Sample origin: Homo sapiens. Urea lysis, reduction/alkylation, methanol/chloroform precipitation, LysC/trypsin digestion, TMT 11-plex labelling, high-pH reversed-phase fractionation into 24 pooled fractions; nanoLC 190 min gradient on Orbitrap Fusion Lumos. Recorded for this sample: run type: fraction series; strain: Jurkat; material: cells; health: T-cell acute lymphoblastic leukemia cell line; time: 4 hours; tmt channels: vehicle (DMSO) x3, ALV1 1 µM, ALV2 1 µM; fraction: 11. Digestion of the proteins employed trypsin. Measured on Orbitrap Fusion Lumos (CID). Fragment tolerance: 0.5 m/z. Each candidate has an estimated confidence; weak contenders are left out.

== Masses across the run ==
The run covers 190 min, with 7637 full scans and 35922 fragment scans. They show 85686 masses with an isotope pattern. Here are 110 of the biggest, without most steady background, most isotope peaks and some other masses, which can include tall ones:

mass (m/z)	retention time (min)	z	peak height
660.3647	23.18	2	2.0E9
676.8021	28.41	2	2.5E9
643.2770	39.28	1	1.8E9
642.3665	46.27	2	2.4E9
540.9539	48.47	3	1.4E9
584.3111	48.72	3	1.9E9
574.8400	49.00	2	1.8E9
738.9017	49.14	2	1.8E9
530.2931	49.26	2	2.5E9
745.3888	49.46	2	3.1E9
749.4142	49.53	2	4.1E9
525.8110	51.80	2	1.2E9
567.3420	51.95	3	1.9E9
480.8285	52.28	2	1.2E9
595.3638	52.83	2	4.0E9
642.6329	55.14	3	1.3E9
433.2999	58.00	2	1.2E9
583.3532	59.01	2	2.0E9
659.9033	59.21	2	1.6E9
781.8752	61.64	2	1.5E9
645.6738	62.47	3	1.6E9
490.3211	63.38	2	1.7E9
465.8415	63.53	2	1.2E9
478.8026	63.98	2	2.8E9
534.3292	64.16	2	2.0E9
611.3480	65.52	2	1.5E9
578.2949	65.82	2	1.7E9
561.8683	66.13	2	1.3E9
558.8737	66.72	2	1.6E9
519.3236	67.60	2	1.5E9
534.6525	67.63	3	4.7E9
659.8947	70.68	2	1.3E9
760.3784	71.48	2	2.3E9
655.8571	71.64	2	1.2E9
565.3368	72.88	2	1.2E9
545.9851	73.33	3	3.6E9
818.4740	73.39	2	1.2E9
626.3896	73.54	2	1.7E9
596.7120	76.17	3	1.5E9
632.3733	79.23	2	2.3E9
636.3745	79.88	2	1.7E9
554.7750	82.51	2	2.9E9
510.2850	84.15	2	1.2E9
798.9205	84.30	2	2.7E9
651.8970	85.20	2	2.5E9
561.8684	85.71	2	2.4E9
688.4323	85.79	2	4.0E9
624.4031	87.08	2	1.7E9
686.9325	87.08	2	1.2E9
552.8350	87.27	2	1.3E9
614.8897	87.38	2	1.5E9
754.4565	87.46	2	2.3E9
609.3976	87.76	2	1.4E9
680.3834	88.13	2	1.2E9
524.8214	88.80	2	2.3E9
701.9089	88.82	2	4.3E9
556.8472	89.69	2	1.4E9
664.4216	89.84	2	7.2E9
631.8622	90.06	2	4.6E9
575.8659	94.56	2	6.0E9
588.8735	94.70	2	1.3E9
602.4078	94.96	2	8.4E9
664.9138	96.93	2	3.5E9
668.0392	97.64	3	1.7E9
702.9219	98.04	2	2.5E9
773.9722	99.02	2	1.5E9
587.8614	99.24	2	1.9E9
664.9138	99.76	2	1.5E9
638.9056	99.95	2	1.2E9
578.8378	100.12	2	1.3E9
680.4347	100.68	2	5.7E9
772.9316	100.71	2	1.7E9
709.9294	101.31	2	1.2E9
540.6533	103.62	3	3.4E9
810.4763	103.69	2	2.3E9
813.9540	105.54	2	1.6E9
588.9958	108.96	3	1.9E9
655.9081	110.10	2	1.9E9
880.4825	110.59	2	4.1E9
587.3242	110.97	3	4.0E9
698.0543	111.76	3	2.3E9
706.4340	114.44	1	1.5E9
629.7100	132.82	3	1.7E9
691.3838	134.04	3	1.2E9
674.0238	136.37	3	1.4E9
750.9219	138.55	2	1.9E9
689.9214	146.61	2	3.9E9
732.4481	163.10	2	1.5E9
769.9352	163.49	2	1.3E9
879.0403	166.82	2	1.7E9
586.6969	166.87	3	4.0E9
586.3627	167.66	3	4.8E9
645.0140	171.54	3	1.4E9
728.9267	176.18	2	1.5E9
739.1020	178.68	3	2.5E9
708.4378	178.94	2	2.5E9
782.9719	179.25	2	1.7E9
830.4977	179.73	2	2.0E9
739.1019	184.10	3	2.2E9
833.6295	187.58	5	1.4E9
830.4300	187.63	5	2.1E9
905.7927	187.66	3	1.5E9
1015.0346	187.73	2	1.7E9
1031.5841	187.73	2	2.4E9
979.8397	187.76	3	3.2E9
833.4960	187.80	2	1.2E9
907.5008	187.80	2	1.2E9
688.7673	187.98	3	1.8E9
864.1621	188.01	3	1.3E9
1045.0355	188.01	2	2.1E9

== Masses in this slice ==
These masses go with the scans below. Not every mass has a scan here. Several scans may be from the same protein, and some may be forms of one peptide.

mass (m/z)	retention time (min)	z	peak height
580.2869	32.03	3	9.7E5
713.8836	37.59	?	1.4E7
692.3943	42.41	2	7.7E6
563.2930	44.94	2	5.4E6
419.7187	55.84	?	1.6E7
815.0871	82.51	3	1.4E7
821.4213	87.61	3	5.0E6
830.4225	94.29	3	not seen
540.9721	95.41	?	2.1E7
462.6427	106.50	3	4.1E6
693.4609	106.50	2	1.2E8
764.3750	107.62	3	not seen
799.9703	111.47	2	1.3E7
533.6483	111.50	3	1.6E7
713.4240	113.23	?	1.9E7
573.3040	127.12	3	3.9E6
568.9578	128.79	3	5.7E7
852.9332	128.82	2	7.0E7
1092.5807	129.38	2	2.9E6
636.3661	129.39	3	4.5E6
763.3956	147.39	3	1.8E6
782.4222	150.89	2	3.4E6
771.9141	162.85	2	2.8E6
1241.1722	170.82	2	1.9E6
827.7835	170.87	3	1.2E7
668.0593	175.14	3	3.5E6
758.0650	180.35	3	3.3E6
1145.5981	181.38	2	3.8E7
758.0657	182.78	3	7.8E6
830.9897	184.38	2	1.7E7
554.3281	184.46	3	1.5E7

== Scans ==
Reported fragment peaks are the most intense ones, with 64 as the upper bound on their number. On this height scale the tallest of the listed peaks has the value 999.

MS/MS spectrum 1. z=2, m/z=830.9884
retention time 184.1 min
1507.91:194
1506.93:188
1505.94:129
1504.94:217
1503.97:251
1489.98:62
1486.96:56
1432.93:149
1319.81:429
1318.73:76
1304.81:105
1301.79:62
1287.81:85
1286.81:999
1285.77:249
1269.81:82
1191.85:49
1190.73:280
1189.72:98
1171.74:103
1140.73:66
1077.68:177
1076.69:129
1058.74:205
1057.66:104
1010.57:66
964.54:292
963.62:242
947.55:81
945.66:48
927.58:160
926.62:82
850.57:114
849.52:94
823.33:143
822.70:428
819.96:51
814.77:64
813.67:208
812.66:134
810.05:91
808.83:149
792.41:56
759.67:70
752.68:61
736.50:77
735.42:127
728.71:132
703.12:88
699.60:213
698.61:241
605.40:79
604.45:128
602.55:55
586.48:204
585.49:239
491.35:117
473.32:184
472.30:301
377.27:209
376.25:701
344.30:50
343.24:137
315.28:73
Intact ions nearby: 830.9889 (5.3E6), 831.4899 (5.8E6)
Fragment ions: a1 315.28 | b1 343.24 | y1 376.25 | y1 iso1 377.27 | b2 472.30 | y2 491.35 | b3 585.49 | y3 604.45 | b4 698.61 | y4 735.42 | y4 iso1 736.50 | b5 812.66 | y5 849.52 | b6 926.62 | y6-H2O 945.66 | y6 963.62 | b7 1057.66 | y7-H2O 1058.74 | y7 1076.69 | y8-H2O 1171.74 | y8 1189.72 | b9 1285.77 | y9-NH3 1301.79 | y9 1318.73
First choice: [+229.1629]-IQ[+0.9840]LINNMLDK[+229.1629] (98%)

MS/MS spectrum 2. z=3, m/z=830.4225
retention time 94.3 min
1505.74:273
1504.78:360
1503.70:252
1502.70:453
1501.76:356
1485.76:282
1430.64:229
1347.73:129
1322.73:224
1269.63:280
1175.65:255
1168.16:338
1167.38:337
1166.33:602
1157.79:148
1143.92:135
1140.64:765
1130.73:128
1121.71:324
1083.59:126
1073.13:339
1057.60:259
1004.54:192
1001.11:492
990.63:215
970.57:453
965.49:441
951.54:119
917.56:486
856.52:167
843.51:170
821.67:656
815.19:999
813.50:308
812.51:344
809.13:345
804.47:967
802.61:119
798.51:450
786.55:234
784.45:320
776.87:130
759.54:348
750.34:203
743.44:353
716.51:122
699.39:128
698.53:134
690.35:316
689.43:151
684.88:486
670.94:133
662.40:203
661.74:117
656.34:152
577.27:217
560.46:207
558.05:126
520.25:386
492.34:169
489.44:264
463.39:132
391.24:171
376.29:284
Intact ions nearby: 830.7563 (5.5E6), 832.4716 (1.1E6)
Fragment ions: y1 376.29 | y2 489.44 | y3 560.46 | b11 2+ 684.88 | y4 689.43 | b4 716.51 | b12 2+ 750.34 | y5-H2O 786.55 | y5 804.47 | b13 2+ 843.51 | y15 2+ or b15 2+ 965.49 | y6 990.63 | b16 2+ 1001.11 | b17 2+ 1057.60 | y17 2+ 1073.13 | y7 1121.71 | y9 1347.73
First choice: [+229.1629]-DNTRPGANSPEMWS[+27.9949]EAIK[+229.1629] (90%)

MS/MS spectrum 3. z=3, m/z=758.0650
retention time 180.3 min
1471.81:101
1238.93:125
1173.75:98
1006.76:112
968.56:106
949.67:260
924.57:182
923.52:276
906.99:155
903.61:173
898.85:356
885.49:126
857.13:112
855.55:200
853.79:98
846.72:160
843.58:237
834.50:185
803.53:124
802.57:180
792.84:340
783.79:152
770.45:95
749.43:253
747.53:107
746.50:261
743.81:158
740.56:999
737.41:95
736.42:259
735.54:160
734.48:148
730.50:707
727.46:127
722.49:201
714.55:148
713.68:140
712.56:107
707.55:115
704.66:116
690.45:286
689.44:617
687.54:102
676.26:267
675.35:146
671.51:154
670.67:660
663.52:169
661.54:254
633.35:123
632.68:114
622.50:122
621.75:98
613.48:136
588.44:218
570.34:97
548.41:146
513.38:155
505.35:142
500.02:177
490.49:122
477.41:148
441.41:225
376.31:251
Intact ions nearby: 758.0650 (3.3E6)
Fragment ions: y1 376.31 | y2 477.41 | b3 513.38 | y3-H2O 570.34 | y3 588.44 | b10-H2O 2+ 661.54 | b10 2+ 670.67 | y10 2+ 675.35 | y4 689.44 | y4 iso1 690.45 | y11-H2O 2+ or b5-NH3 746.50 | b12 2+ 792.84 | y5 802.57 | b14 2+ 898.85 | b6 923.52 | b6 iso1 924.57
First choice: [+229.1629]-IAVYSC[+57.0215]PFDGMITE[-18.0106]TK[+229.1629] (75%); [+229.1629]-IAVYSC[+57.0215]PFDGMITET[-18.0106]K[+229.1629] (10%); [+229.1629]-IAVYSC[+57.0215]PFDGMIT[-18.0106]ETK[+229.1629] (5%)
Localization is not certain.

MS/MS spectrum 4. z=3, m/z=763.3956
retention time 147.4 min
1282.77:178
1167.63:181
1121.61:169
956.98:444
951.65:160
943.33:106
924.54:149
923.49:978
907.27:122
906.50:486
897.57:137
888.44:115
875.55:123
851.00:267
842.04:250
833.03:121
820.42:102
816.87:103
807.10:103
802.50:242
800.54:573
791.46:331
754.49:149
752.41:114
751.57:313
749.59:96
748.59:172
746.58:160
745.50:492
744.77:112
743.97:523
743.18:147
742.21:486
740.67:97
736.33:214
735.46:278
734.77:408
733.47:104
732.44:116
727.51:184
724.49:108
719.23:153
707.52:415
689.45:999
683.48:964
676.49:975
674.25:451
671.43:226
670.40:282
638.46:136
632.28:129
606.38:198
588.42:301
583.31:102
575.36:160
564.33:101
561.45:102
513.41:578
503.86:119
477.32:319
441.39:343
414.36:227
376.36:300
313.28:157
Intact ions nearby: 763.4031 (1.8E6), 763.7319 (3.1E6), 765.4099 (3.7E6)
Fragment ions: no assignments
First choice: no peptide assigned

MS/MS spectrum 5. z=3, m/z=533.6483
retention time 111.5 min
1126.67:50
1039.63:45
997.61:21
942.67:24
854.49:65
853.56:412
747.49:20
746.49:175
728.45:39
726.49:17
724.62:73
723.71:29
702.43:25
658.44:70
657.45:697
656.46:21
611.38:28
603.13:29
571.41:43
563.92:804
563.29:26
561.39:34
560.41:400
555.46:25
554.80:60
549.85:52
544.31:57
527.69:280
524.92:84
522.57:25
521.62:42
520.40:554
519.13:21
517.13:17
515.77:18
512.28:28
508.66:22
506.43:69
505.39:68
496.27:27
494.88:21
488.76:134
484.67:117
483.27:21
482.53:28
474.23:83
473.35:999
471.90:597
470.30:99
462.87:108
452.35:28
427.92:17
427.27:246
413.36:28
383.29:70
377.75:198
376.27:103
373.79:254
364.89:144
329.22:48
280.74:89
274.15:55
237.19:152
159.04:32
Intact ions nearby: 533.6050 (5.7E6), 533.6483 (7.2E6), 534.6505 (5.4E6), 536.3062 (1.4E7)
Fragment ions: imm. W 159.04 | y2 2+ or b2 2+ 237.19 | y3 2+ 280.74 | y4 2+ 373.79 | y1 376.27 | b5 2+ 377.75 | b6 2+ 427.27 | y6-H2O 2+ 462.87 | y6 2+ 471.90 | y2 473.35 | y2 iso1 474.23 | b7 2+ 520.40 | p-H2O 3+ 527.69 | b3 544.31 | y3 560.41 | y3 iso1 561.39 | y8 2+ or b8 2+ 563.92 | b4 657.45 | b4 iso1 658.44 | y4-H2O 728.45 | y4 746.49 | y4 iso1 747.49 | b6 853.56 | b6 iso1 854.49 | y6 942.67 | b7 1039.63
First choice: [+229.1629]-DQALPVWSPK[+229.1629] (99%)

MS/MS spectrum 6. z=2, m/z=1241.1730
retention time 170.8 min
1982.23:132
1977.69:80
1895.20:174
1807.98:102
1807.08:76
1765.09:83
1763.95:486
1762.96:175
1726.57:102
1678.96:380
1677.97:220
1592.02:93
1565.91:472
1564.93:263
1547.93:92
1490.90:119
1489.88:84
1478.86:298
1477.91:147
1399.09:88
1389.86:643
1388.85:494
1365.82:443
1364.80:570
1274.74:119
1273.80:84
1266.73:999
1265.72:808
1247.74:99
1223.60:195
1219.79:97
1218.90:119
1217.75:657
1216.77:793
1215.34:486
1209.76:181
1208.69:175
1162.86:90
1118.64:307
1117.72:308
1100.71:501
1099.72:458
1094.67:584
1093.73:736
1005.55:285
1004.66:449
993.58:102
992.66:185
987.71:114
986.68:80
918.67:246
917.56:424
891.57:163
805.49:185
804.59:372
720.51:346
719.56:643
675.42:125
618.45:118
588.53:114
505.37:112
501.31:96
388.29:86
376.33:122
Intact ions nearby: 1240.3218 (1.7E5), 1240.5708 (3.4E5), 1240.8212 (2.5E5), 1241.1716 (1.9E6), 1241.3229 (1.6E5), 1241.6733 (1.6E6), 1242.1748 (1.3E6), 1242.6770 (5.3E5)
Fragment ions: y1 376.33 | b2 388.29 | b3 501.31 | y2 505.37 | b4 588.53 | y3 618.45 | b5 675.42 | y4 719.56 | y4 iso1 720.51 | b6 804.59 | b6 iso1 805.49 | y6 891.57 | b7 917.56 | b7 iso1 918.67 | b8-H2O 986.68 | y7 992.66 | y7 iso1 993.58 | b8 1004.66 | b8 iso1 1005.55 | y8 1093.73 | y8 iso1 1094.67 | b9-H2O 1099.72 | b9 1117.72 | y9 1208.69 | b10 1216.77 | b10 iso1 1217.75 | y10-H2O 1247.74 | y10 1265.72 | b11 1273.80 | y11 1364.80 | y11 iso1 1365.82 | b12 1388.85 | y12 1477.91 | b13 1489.88 | y13-NH3 1547.93 | y13 1564.93 | y14 1677.97 | b16 1762.96 | y15 1807.08 | y15 iso1 1807.98
First choice: [+229.1629]-SALSSELSLVGDTTGDTLEK[+229.1629] (99%)

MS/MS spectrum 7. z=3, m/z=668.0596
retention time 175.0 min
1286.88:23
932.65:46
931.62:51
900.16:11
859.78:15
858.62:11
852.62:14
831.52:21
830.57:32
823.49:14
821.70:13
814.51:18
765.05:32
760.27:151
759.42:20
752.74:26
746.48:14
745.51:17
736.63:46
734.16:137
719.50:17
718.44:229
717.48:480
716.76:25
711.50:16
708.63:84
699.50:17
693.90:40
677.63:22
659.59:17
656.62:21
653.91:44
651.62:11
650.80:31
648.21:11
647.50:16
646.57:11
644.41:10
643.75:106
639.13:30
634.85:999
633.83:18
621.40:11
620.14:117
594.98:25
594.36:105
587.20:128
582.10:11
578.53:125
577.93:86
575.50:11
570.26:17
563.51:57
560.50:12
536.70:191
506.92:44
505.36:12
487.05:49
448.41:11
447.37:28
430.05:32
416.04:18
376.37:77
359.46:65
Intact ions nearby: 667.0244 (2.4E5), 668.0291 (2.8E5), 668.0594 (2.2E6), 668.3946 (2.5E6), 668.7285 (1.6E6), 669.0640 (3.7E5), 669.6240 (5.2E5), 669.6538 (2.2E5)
Fragment ions: y1 376.37 | b7 2+ 487.05 | y7-H2O 2+ 506.92 | b8 2+ 536.70 | b9-H2O 2+ 577.93 | b9 2+ 587.20 | b10-H2O 2+ 634.85 | b10 2+ 643.75 | y4 717.48 | y4 iso1 718.44 | y11 2+ 760.27 | y5 830.57 | y5 iso1 831.52 | y6 931.62
First choice: [+229.1629]-GVPYVINVTLPDEK[+229.1629] (99%)

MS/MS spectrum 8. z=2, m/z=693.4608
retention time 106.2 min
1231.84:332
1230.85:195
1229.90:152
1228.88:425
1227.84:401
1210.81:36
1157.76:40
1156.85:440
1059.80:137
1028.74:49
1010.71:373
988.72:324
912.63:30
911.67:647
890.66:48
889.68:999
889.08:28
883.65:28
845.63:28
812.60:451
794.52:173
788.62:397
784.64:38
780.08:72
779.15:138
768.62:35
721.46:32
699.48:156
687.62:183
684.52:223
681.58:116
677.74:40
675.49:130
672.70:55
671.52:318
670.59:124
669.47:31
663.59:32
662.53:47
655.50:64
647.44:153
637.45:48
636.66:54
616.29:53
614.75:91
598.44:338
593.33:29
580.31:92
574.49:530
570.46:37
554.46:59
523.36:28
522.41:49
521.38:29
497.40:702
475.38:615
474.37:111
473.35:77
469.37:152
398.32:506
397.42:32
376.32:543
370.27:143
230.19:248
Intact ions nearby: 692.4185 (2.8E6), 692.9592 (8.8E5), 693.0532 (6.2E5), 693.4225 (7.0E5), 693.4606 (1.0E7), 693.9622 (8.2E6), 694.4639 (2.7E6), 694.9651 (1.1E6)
Fragment ions: a2 370.27 | y1 376.32 | b2 398.32 | a3 469.37 | y2 475.38 | b3 497.40 | y8-H2O 2+ 521.38 | a4 570.46 | y3 574.49 | b4-H2O 580.31 | b4 598.44 | y4-NH3 670.59 | b5-H2O 681.58 | p-H2O 2+ 684.52 | y4 687.62 | b5 699.48 | a6 784.64 | y5 788.62 | b6-H2O 794.52 | b6 812.60 | a7 883.65 | y6 889.68 | y6 iso1 890.66 | b7 911.67 | b7 iso1 912.63 | y7 988.72 | b8 1010.71 | y8 1059.80
First choice: [+229.1629]-PAVTTLVVK[+229.1629] (99%)

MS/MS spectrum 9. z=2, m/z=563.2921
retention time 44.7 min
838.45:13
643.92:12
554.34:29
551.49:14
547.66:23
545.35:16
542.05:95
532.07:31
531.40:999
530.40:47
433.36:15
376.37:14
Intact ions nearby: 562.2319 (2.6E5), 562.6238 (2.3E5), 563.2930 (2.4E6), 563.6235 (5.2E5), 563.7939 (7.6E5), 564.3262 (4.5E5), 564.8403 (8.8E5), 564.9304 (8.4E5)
Fragment ions: p-H2O 2+ 554.34 | b5 838.45
First choice: [+229.1629]-C[+57.0215]VM[+15.9949]AMLR (30%); [+229.1629]-C[+57.0215]VMAM[+15.9949]LR (25%)
Localization is not certain.

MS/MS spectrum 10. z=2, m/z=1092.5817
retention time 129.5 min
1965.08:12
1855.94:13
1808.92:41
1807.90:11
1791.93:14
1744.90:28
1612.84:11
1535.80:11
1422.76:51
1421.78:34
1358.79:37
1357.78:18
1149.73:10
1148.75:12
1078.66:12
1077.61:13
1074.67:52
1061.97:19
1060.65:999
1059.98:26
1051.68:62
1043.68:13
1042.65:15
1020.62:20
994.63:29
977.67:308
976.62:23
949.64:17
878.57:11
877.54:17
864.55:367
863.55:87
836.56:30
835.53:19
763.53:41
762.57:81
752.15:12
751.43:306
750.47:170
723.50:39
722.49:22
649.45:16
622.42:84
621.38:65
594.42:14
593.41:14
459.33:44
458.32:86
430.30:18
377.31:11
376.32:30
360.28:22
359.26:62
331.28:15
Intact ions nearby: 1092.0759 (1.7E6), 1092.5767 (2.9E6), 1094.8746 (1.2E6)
Fragment ions: y1-NH3 359.26 | y1-NH3 iso1 360.28 | y1 376.32 | y4 649.45 | y5 762.57 | y6 877.54 | y6 iso1 878.57 | y8-NH3 1060.65 | b11 1422.76 | b12 1535.80 | b15 1808.92
First choice: [+229.1629]-VGWSTM[+15.9949]Q[+0.9840]ASLDLGTDK[+229.1629] (30%); [+229.1629]-VGWSTM[+15.9949]QASLDLGTDK[+229.1629] picked at isotope +1 (15%)
The extra dalton could be deamidation or an isotope peak.

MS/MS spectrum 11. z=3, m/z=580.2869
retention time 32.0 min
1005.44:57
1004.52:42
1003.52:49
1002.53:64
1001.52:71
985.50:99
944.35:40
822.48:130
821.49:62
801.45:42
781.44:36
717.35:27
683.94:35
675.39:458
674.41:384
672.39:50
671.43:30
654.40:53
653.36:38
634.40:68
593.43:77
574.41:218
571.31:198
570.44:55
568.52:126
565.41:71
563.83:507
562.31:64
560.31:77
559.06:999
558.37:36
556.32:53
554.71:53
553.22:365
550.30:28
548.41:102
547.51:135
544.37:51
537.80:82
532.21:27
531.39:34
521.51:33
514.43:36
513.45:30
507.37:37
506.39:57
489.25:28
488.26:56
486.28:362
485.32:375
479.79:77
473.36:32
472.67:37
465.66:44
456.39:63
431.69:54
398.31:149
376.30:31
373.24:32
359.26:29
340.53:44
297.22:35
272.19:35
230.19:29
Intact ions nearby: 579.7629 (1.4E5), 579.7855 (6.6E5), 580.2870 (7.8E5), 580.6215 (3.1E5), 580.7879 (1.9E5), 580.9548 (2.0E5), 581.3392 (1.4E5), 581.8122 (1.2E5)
Fragment ions: y2 272.19 | y3 373.24 | b5 2+ 398.31 | b2 456.39 | b7 2+ 553.22 | b3 593.43 | y5 634.40 | b9 2+ 683.94 | y6 781.44 | y7 944.35
First choice: [+229.1629]-LLHSDYM[+15.9949]NM[+15.9949]TPR (99%)

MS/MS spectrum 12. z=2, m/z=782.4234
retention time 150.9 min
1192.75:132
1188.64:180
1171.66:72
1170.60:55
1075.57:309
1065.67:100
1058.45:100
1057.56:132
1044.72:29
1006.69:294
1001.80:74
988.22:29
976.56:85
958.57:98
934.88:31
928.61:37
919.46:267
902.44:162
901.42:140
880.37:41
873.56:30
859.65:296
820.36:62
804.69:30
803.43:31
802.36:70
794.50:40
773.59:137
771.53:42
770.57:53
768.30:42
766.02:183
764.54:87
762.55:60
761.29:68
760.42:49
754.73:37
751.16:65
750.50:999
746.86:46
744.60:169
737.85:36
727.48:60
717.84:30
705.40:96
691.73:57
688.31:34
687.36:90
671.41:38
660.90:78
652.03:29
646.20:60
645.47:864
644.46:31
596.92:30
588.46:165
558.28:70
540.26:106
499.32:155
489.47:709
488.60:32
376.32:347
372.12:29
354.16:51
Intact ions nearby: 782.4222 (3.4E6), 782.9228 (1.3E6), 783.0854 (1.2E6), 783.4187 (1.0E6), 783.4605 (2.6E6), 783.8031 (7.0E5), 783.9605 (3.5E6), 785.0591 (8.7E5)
Fragment ions: b3-H2O 354.16 | b3 372.12 | y1 376.32 | y2 489.47 | b4-H2O 540.26 | b4 558.28 | y3 588.46 | y8 2+ 596.92 | y4 645.47 | y9 2+ 660.90 | b5-H2O 687.36 | b5 705.40 | y5-NH3 727.48 | y5 744.60 | p-H2O 2+ 773.59 | b6-H2O 802.36 | b6 820.36 | y6 859.65 | b7-H2O 901.42 | b7-NH3 902.44 | b7 919.46 | b8 976.56 | y7 1006.69 | b9-H2O 1057.56 | b9-H2O iso1 1058.45 | b9 1075.57 | b10-H2O 1170.60 | b10-NH3 1171.66 | b10 1188.64 | y8 1192.75
First choice: ENQWFDVGVIK[+229.1629] (99%)

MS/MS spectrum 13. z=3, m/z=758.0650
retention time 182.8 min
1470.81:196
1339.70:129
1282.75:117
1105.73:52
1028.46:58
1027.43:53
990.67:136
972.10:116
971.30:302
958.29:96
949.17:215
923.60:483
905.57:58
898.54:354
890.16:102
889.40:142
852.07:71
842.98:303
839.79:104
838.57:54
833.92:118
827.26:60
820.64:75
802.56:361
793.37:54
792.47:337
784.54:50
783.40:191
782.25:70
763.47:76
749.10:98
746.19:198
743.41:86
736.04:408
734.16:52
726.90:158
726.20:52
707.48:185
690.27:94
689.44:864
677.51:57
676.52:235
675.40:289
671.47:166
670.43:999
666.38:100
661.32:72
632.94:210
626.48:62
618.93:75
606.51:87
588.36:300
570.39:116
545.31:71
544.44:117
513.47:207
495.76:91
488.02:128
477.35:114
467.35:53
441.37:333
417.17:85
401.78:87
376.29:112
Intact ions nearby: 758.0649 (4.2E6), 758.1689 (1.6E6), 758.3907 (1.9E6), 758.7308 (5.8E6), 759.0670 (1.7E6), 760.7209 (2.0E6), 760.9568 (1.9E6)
Fragment ions: no assignments
First choice: no peptide assigned

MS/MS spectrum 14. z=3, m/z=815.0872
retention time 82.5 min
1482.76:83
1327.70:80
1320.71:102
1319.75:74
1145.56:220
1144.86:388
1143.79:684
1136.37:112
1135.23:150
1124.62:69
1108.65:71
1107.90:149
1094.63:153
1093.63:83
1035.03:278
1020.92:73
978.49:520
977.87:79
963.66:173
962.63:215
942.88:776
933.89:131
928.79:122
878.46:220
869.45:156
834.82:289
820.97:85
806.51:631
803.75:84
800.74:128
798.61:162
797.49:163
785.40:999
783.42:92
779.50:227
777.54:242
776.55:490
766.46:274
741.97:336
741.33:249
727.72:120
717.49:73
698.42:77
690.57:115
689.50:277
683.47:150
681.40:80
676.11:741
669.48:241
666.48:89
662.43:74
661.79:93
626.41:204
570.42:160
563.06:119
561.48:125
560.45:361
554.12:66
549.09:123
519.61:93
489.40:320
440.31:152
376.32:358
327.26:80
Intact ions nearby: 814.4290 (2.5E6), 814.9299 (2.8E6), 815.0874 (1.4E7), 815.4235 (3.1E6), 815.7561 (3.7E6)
Relative to scan 2, the neutral mass is about 46.01 Da lighter. The peaks in common include scan 2's y1, y2, y3 and y4. Shifted by that mass, divided by the ion's charge: scan 2's b16 2+ to 977.87.
Fragment ions: b1 327.26 | y1 376.32 | y2 489.40 | b8 2+ 519.61 | y3 560.45 | y3 iso1 561.48 | b9 2+ 563.06 | b11 2+ 676.11 | b4-NH3 681.40 | y4 689.50 | y4 iso1 690.57 | b4 698.42 | b12 2+ 741.33 | y5 776.55 | y5 iso1 777.54 | b13 2+ 834.82 | b15 2+ 942.88 | y6 962.63 | b16 2+ 977.87 | y7 1093.63 | b9 1124.62 | y9 1319.75
First choice: [+229.1629]-D[-18.0106]NTRPGANSPEMWSEAIK[+229.1629] (75%); [+229.1629]-DNT[-18.0106]RPGANSPEMWSEAIK[+229.1629] (10%)
Localization is not certain.

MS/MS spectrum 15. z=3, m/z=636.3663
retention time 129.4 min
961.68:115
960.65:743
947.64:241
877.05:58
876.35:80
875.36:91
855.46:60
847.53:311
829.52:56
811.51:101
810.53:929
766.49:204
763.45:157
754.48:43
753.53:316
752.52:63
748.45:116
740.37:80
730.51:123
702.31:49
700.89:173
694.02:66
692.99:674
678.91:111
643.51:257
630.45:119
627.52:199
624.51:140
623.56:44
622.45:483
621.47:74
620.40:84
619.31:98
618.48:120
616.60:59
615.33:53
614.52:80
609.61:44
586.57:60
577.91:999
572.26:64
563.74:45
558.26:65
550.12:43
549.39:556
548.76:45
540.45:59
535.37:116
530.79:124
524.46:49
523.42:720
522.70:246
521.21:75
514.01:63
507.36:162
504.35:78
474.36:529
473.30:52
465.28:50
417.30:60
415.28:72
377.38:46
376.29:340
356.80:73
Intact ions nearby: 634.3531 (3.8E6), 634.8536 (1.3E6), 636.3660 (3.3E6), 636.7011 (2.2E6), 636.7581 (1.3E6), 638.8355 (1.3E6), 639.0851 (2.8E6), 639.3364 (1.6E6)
Fragment ions: y1 376.29 | y11 3+ or y6 2+ 474.36 | y2 523.42 | y2 iso1 524.46 | y7 2+ 530.79 | b9 2+ 549.39 | b10 2+ 577.91 | y3 622.45 | y3 iso1 623.56 | p-H2O 3+ 630.45 | b11 2+ or b5-H2O 643.51 | b12 2+ 692.99 | b6-H2O 730.51 | b6 748.45 | y4 753.53 | b13 2+ 766.49 | y5 810.53 | y5 iso1 811.51 | b7-H2O 829.52 | b7 847.53 | y6 947.64 | b8 960.65 | b8 iso1 961.68
First choice: [+229.1629]-GISSSSVLHGMVFK[+229.1629] (99%)

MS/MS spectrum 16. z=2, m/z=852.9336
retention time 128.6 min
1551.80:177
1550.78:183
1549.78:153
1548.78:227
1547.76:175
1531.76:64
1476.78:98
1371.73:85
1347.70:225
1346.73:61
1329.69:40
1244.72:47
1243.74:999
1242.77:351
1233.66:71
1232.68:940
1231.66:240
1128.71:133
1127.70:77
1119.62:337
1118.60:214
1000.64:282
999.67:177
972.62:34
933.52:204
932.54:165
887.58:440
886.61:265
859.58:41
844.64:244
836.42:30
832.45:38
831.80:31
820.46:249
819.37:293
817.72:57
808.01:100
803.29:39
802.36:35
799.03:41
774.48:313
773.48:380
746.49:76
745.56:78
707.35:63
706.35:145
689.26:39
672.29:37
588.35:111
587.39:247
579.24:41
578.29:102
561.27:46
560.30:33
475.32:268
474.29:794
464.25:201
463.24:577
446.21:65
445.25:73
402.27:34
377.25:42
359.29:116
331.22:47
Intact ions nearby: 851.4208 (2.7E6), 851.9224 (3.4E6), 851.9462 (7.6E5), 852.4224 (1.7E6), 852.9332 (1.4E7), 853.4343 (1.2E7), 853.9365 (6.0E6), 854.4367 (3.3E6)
Fragment ions: a1 331.22 | b1 359.29 | y3-H2O 445.25 | y3 463.24 | y3 iso1 464.25 | b2 474.29 | b2 iso1 475.32 | y4-H2O 560.30 | y4-NH3 561.27 | y4 578.29 | y4 iso1 579.24 | b3 587.39 | b3 iso1 588.35 | y5-NH3 689.26 | y5 706.35 | y5 iso1 707.35 | a4 745.56 | b4 773.48 | y6-NH3 802.36 | y6 819.37 | b5 886.61 | y7 932.54 | b6 999.67 | y8 1118.60 | b7 1127.70 | y9 1231.66 | b8 1242.77 | y10-NH3 1329.69 | y10 1346.73
First choice: [+229.1629]-EDLWILQDQC[+57.0215]R (99%)

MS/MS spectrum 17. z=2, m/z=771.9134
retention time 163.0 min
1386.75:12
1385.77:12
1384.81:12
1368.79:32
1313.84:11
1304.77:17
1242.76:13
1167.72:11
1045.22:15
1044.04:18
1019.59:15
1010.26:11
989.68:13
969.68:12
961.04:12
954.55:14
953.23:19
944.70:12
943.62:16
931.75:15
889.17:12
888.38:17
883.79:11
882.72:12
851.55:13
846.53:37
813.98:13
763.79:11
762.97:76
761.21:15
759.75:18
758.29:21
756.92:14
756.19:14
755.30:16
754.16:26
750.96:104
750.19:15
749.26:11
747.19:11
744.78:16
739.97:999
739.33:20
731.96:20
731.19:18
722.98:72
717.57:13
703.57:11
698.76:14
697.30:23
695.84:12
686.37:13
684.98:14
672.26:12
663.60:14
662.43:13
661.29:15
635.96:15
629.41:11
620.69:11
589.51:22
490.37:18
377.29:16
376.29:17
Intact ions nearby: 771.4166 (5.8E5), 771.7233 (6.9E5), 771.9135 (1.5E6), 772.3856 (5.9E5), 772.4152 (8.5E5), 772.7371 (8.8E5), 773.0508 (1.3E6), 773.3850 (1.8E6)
Fragment ions: b3 589.51 | y5 697.30 | p-H2O 2+ 762.97 | b5 846.53 | b9 1368.79
First choice: [+229.1629]-FLVQEIM[+15.9949]FDR (90%)

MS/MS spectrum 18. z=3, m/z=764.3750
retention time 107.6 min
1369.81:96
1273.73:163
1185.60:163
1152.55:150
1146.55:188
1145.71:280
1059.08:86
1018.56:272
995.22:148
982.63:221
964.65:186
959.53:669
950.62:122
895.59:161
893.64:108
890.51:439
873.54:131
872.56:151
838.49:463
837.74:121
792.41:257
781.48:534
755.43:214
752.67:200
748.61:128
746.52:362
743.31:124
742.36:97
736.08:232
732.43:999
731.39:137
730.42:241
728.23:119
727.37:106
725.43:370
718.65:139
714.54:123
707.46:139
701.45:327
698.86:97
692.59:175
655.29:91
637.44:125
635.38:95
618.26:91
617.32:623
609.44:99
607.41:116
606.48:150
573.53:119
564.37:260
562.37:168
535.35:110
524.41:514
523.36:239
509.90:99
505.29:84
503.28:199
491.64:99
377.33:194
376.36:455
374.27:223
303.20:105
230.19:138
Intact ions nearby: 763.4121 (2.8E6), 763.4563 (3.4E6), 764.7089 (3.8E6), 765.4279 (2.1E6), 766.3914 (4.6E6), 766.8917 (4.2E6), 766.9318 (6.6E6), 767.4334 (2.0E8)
Fragment ions: y2 303.20 | y3 374.27 | y4 503.28 | y8 2+ 509.90 | b3 562.37 | b8-H2O 2+ 564.37 | b8 2+ 573.53 | y5 617.32 | y5 iso1 618.26 | b9 2+ 637.44 | y10 2+ 655.29 | b10-H2O 2+ 692.59 | y11 2+ 698.86 | b10 2+ 701.45 | b4-H2O 707.46 | b4 725.43 | y12 2+ 727.37 | y6 730.42 | y6 iso1 731.39 | b11 2+ 781.48 | b5 838.49 | y7 890.51 | b6 895.59 | b14-H2O 2+ 950.62 | b14 2+ 959.53 | b7-H2O 964.65 | b7 982.63 | b15 2+ 995.22 | y8 1018.56 | b16 2+ 1059.08 | b8 1145.71 | b9 1273.73
First choice: [+229.1629]-NAFYIGSYQQC[+57.0215]INEAQR (99%)

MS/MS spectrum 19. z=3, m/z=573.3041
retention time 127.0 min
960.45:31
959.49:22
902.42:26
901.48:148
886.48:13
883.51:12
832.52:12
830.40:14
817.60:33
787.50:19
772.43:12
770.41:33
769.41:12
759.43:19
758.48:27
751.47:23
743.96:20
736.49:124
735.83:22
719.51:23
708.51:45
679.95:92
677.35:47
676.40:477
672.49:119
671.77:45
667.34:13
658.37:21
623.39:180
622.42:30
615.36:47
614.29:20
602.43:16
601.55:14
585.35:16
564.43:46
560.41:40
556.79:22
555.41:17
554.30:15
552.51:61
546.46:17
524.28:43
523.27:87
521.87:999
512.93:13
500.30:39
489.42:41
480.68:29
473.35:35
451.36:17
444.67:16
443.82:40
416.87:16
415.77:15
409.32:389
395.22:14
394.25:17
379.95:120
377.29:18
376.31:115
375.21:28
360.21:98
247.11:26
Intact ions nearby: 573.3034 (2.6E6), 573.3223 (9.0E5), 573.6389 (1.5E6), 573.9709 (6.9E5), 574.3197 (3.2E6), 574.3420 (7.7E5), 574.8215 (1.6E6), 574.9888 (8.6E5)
Fragment ions: b3 375.21 | y1 376.31 | y1 iso1 377.29 | y5 2+ 409.32 | y7 2+ 473.35 | y2 489.42 | y8 2+ 521.87 | y3 560.41 | b6-H2O 658.37 | y11 2+ 672.49 | b6 676.40 | b6 iso1 677.35 | y5 817.60 | b9 901.48 | b9 iso1 902.42
First choice: TC[+57.0215]LPGFPGAPC[+57.0215]AIK[+229.1629] (99%)

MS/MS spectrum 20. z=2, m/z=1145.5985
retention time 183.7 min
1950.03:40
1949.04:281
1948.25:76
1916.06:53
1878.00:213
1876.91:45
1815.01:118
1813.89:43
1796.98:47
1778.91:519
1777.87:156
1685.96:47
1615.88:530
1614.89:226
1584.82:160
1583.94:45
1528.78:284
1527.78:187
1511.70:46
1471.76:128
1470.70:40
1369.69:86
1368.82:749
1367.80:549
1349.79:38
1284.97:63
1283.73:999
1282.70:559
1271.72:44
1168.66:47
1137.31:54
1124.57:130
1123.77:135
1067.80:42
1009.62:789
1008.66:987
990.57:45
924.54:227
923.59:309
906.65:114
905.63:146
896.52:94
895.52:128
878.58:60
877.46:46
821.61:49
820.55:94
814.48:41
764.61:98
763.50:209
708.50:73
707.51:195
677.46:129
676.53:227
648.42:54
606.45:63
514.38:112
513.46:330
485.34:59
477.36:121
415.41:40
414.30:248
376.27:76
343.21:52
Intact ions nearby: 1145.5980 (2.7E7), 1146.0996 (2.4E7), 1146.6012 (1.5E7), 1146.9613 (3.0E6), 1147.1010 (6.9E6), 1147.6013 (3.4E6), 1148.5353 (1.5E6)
Fragment ions: b1 343.21 | y1 376.27 | b2 414.30 | b2 iso1 415.41 | y2 477.36 | a3 485.34 | b3 513.46 | b3 iso1 514.38 | y3 606.45 | a4 648.42 | b4 676.53 | b4 iso1 677.46 | y4 707.51 | y4 iso1 708.50 | b5 763.50 | y5 820.55 | y5 iso1 821.61 | a6 895.52 | b6-H2O 905.63 | b6 923.59 | b6 iso1 924.54 | y7-H2O 990.57 | y7 1008.66 | y7 iso1 1009.62 | y8 1123.77 | b9 1282.70 | y10-H2O 1349.79 | y10 1367.80 | b11 1470.70 | y11 1527.78 | b12 1583.94 | y12 1614.89 | y13 1777.87 | b14-NH3 1796.98 | b14 1813.89 | y14 1876.91
First choice: [+229.1629]-IAVYSC[+57.0215]PFDGMITETK[+229.1629] (99%)

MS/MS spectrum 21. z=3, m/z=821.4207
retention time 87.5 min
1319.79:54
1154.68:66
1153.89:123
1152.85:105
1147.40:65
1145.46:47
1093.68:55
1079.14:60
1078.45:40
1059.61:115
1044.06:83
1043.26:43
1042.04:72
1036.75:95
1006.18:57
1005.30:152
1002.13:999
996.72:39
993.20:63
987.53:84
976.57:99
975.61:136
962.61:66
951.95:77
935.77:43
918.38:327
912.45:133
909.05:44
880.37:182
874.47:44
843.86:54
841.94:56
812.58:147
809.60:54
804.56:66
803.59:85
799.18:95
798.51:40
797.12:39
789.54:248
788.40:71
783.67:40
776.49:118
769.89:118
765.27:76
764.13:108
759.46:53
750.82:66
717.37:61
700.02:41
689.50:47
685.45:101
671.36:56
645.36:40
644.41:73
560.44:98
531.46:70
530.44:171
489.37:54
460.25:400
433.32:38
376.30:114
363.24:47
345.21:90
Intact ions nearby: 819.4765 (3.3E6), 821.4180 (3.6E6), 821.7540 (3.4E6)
Compared with scan 2, this peptide measures about 27.01 Da lighter. The peaks in common include that scan's b12 2+, b13 2+, y1, y2, y3 and y4. Shifted by that mass, divided by the ion's charge: scan 2's b16 2+ to 987.53, b17 2+ to 1044.06, y17 2+ to 1059.61.
Fragment ions: b1 345.21 | y1 376.30 | b2 460.25 | y2 489.37 | y3 560.44 | y4-H2O 671.36 | b11 2+ 685.45 | y4 689.50 | b4 717.37 | b12 2+ 750.82 | y5-NH3 759.46 | y5 776.49 | b13 2+ 843.86 | y6 962.61 | b16 2+ 987.53 | y16 2+ 1002.13 | b17 2+ 1044.06 | y17 2+ 1059.61 | y7 1093.68 | y9 1319.79
First choice: [+229.1629]-DN[+0.9840]TRPGANSPEMWSEAIK[+229.1629] (85%)

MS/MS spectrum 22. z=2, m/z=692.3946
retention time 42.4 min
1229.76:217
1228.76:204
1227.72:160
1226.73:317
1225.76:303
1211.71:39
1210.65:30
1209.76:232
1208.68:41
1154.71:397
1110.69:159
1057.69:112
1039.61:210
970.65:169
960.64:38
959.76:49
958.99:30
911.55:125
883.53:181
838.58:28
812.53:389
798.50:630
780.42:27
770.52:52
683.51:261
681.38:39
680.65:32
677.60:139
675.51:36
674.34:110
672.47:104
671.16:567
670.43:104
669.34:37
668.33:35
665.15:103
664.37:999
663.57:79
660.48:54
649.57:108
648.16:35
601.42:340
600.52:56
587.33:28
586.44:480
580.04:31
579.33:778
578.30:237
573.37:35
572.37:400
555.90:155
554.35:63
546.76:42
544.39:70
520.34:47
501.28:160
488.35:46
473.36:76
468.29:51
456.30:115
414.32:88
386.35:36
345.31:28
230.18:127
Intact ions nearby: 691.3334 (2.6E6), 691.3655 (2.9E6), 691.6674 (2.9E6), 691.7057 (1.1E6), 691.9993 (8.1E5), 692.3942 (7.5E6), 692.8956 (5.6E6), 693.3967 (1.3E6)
Fragment ions: y3 345.31 | a2 386.35 | b2 414.32 | y4-NH3 456.30 | b3 501.28 | a4 544.39 | b4-H2O 554.35 | b4 572.37 | b4 iso1 573.37 | y5 586.44 | y5 iso1 587.33 | b5 669.34 | p-H2O 2+ 683.51 | a6 770.52 | b6-H2O 780.42 | b6 798.50 | y7 812.53 | y8 883.53 | b7 911.55 | y9 970.65 | b8 1039.61 | y10 1057.69 | b9 1110.69 | b10 1209.76 | b10 iso1 1210.65
First choice: [+229.1629]-PSSAPELQAVR (99%)

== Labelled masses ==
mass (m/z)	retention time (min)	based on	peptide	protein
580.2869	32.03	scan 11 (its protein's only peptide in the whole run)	[+229.1629]-LLHSDYM[+15.9949]NM[+15.9949]TPR	CD28 (rests on one peptide)
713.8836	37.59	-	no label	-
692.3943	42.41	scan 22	[+229.1629]-PSSAPELQAVR	COPE
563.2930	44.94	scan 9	[+229.1629]-C[+57.0215]VM[+15.9949]AMLR (only a guess)	NCAPD3, if the peptide is right
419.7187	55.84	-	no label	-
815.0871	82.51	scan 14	[+229.1629]-D[-18.0106]NTRPGANSPEMWSEAIK[+229.1629] (site uncertain)	DDX1
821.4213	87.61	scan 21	[+229.1629]-DN[+0.9840]TRPGANSPEMWSEAIK[+229.1629]	DDX1
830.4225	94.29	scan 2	[+229.1629]-DNTRPGANSPEMWS[+27.9949]EAIK[+229.1629]	DDX1
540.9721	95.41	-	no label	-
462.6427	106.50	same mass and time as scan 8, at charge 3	[+229.1629]-PAVTTLVVK[+229.1629]	HCFC1
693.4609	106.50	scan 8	[+229.1629]-PAVTTLVVK[+229.1629]	HCFC1
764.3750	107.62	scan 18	[+229.1629]-NAFYIGSYQQC[+57.0215]INEAQR	COPE
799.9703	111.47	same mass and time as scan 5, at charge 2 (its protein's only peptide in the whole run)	[+229.1629]-DQALPVWSPK[+229.1629]	TRAF3IP3 (rests on one peptide)
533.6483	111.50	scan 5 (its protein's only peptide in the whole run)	[+229.1629]-DQALPVWSPK[+229.1629]	TRAF3IP3 (rests on one peptide)
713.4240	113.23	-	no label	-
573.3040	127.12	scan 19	TC[+57.0215]LPGFPGAPC[+57.0215]AIK[+229.1629]	HCFC1
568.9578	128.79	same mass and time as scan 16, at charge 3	[+229.1629]-EDLWILQDQC[+57.0215]R	NCAPD3
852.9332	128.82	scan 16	[+229.1629]-EDLWILQDQC[+57.0215]R	NCAPD3
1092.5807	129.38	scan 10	[+229.1629]-VGWSTM[+15.9949]Q[+0.9840]ASLDLGTDK[+229.1629] (only a guess)	DDX1, if the peptide is right
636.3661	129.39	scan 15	[+229.1629]-GISSSSVLHGMVFK[+229.1629]	CCT8
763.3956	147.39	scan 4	no label	-
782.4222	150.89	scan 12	ENQWFDVGVIK[+229.1629]	HCFC1
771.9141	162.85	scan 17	[+229.1629]-FLVQEIM[+15.9949]FDR	NCAPD3
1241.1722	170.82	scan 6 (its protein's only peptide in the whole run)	[+229.1629]-SALSSELSLVGDTTGDTLEK[+229.1629]	CREBBP (rests on one peptide)
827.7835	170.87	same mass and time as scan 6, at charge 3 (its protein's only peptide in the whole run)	[+229.1629]-SALSSELSLVGDTTGDTLEK[+229.1629]	CREBBP (rests on one peptide)
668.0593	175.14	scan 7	[+229.1629]-GVPYVINVTLPDEK[+229.1629]	DDX1
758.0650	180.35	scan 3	[+229.1629]-IAVYSC[+57.0215]PFDGMITE[-18.0106]TK[+229.1629] (site uncertain)	CCT8
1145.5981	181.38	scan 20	[+229.1629]-IAVYSC[+57.0215]PFDGMITETK[+229.1629]	CCT8
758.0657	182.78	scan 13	no label	-
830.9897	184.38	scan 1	[+229.1629]-IQ[+0.9840]LINNMLDK[+229.1629]	PGK1
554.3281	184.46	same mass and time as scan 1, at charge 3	[+229.1629]-IQ[+0.9840]LINNMLDK[+229.1629]	PGK1

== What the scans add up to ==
- Scans 2, 7, 14 and 21: 2 peptides of ATP-dependent RNA helicase DDX1 (DDX1, Q92499). These scans cover residues 473-490 and 583-596 of its 740 residues. Scan 10 may belong here too.
- Scans 3, 15 and 20: 2 peptides of T-complex protein 1 subunit theta (CCT8, P50990). These scans cover residues 211-224 and 239-254 of its 548 residues.
- Scans 8, 12 and 19: 3 peptides of Host cell factor 1 (HCFC1, P51610). These scans cover residues 867-875, 1809-1819 and 1885-1898 of its 2035 residues.
- Scans 16 and 17: 2 peptides of Condensin-2 complex subunit D3 (NCAPD3, P42695). These scans cover residues 443-452 and 579-589 of its 1498 residues. Scan 9 may belong here too.
- Scans 18 and 22: 2 peptides of Coatomer subunit epsilon (COPE, O14579). These scans cover residues 24-40 and 75-85 of its 308 residues.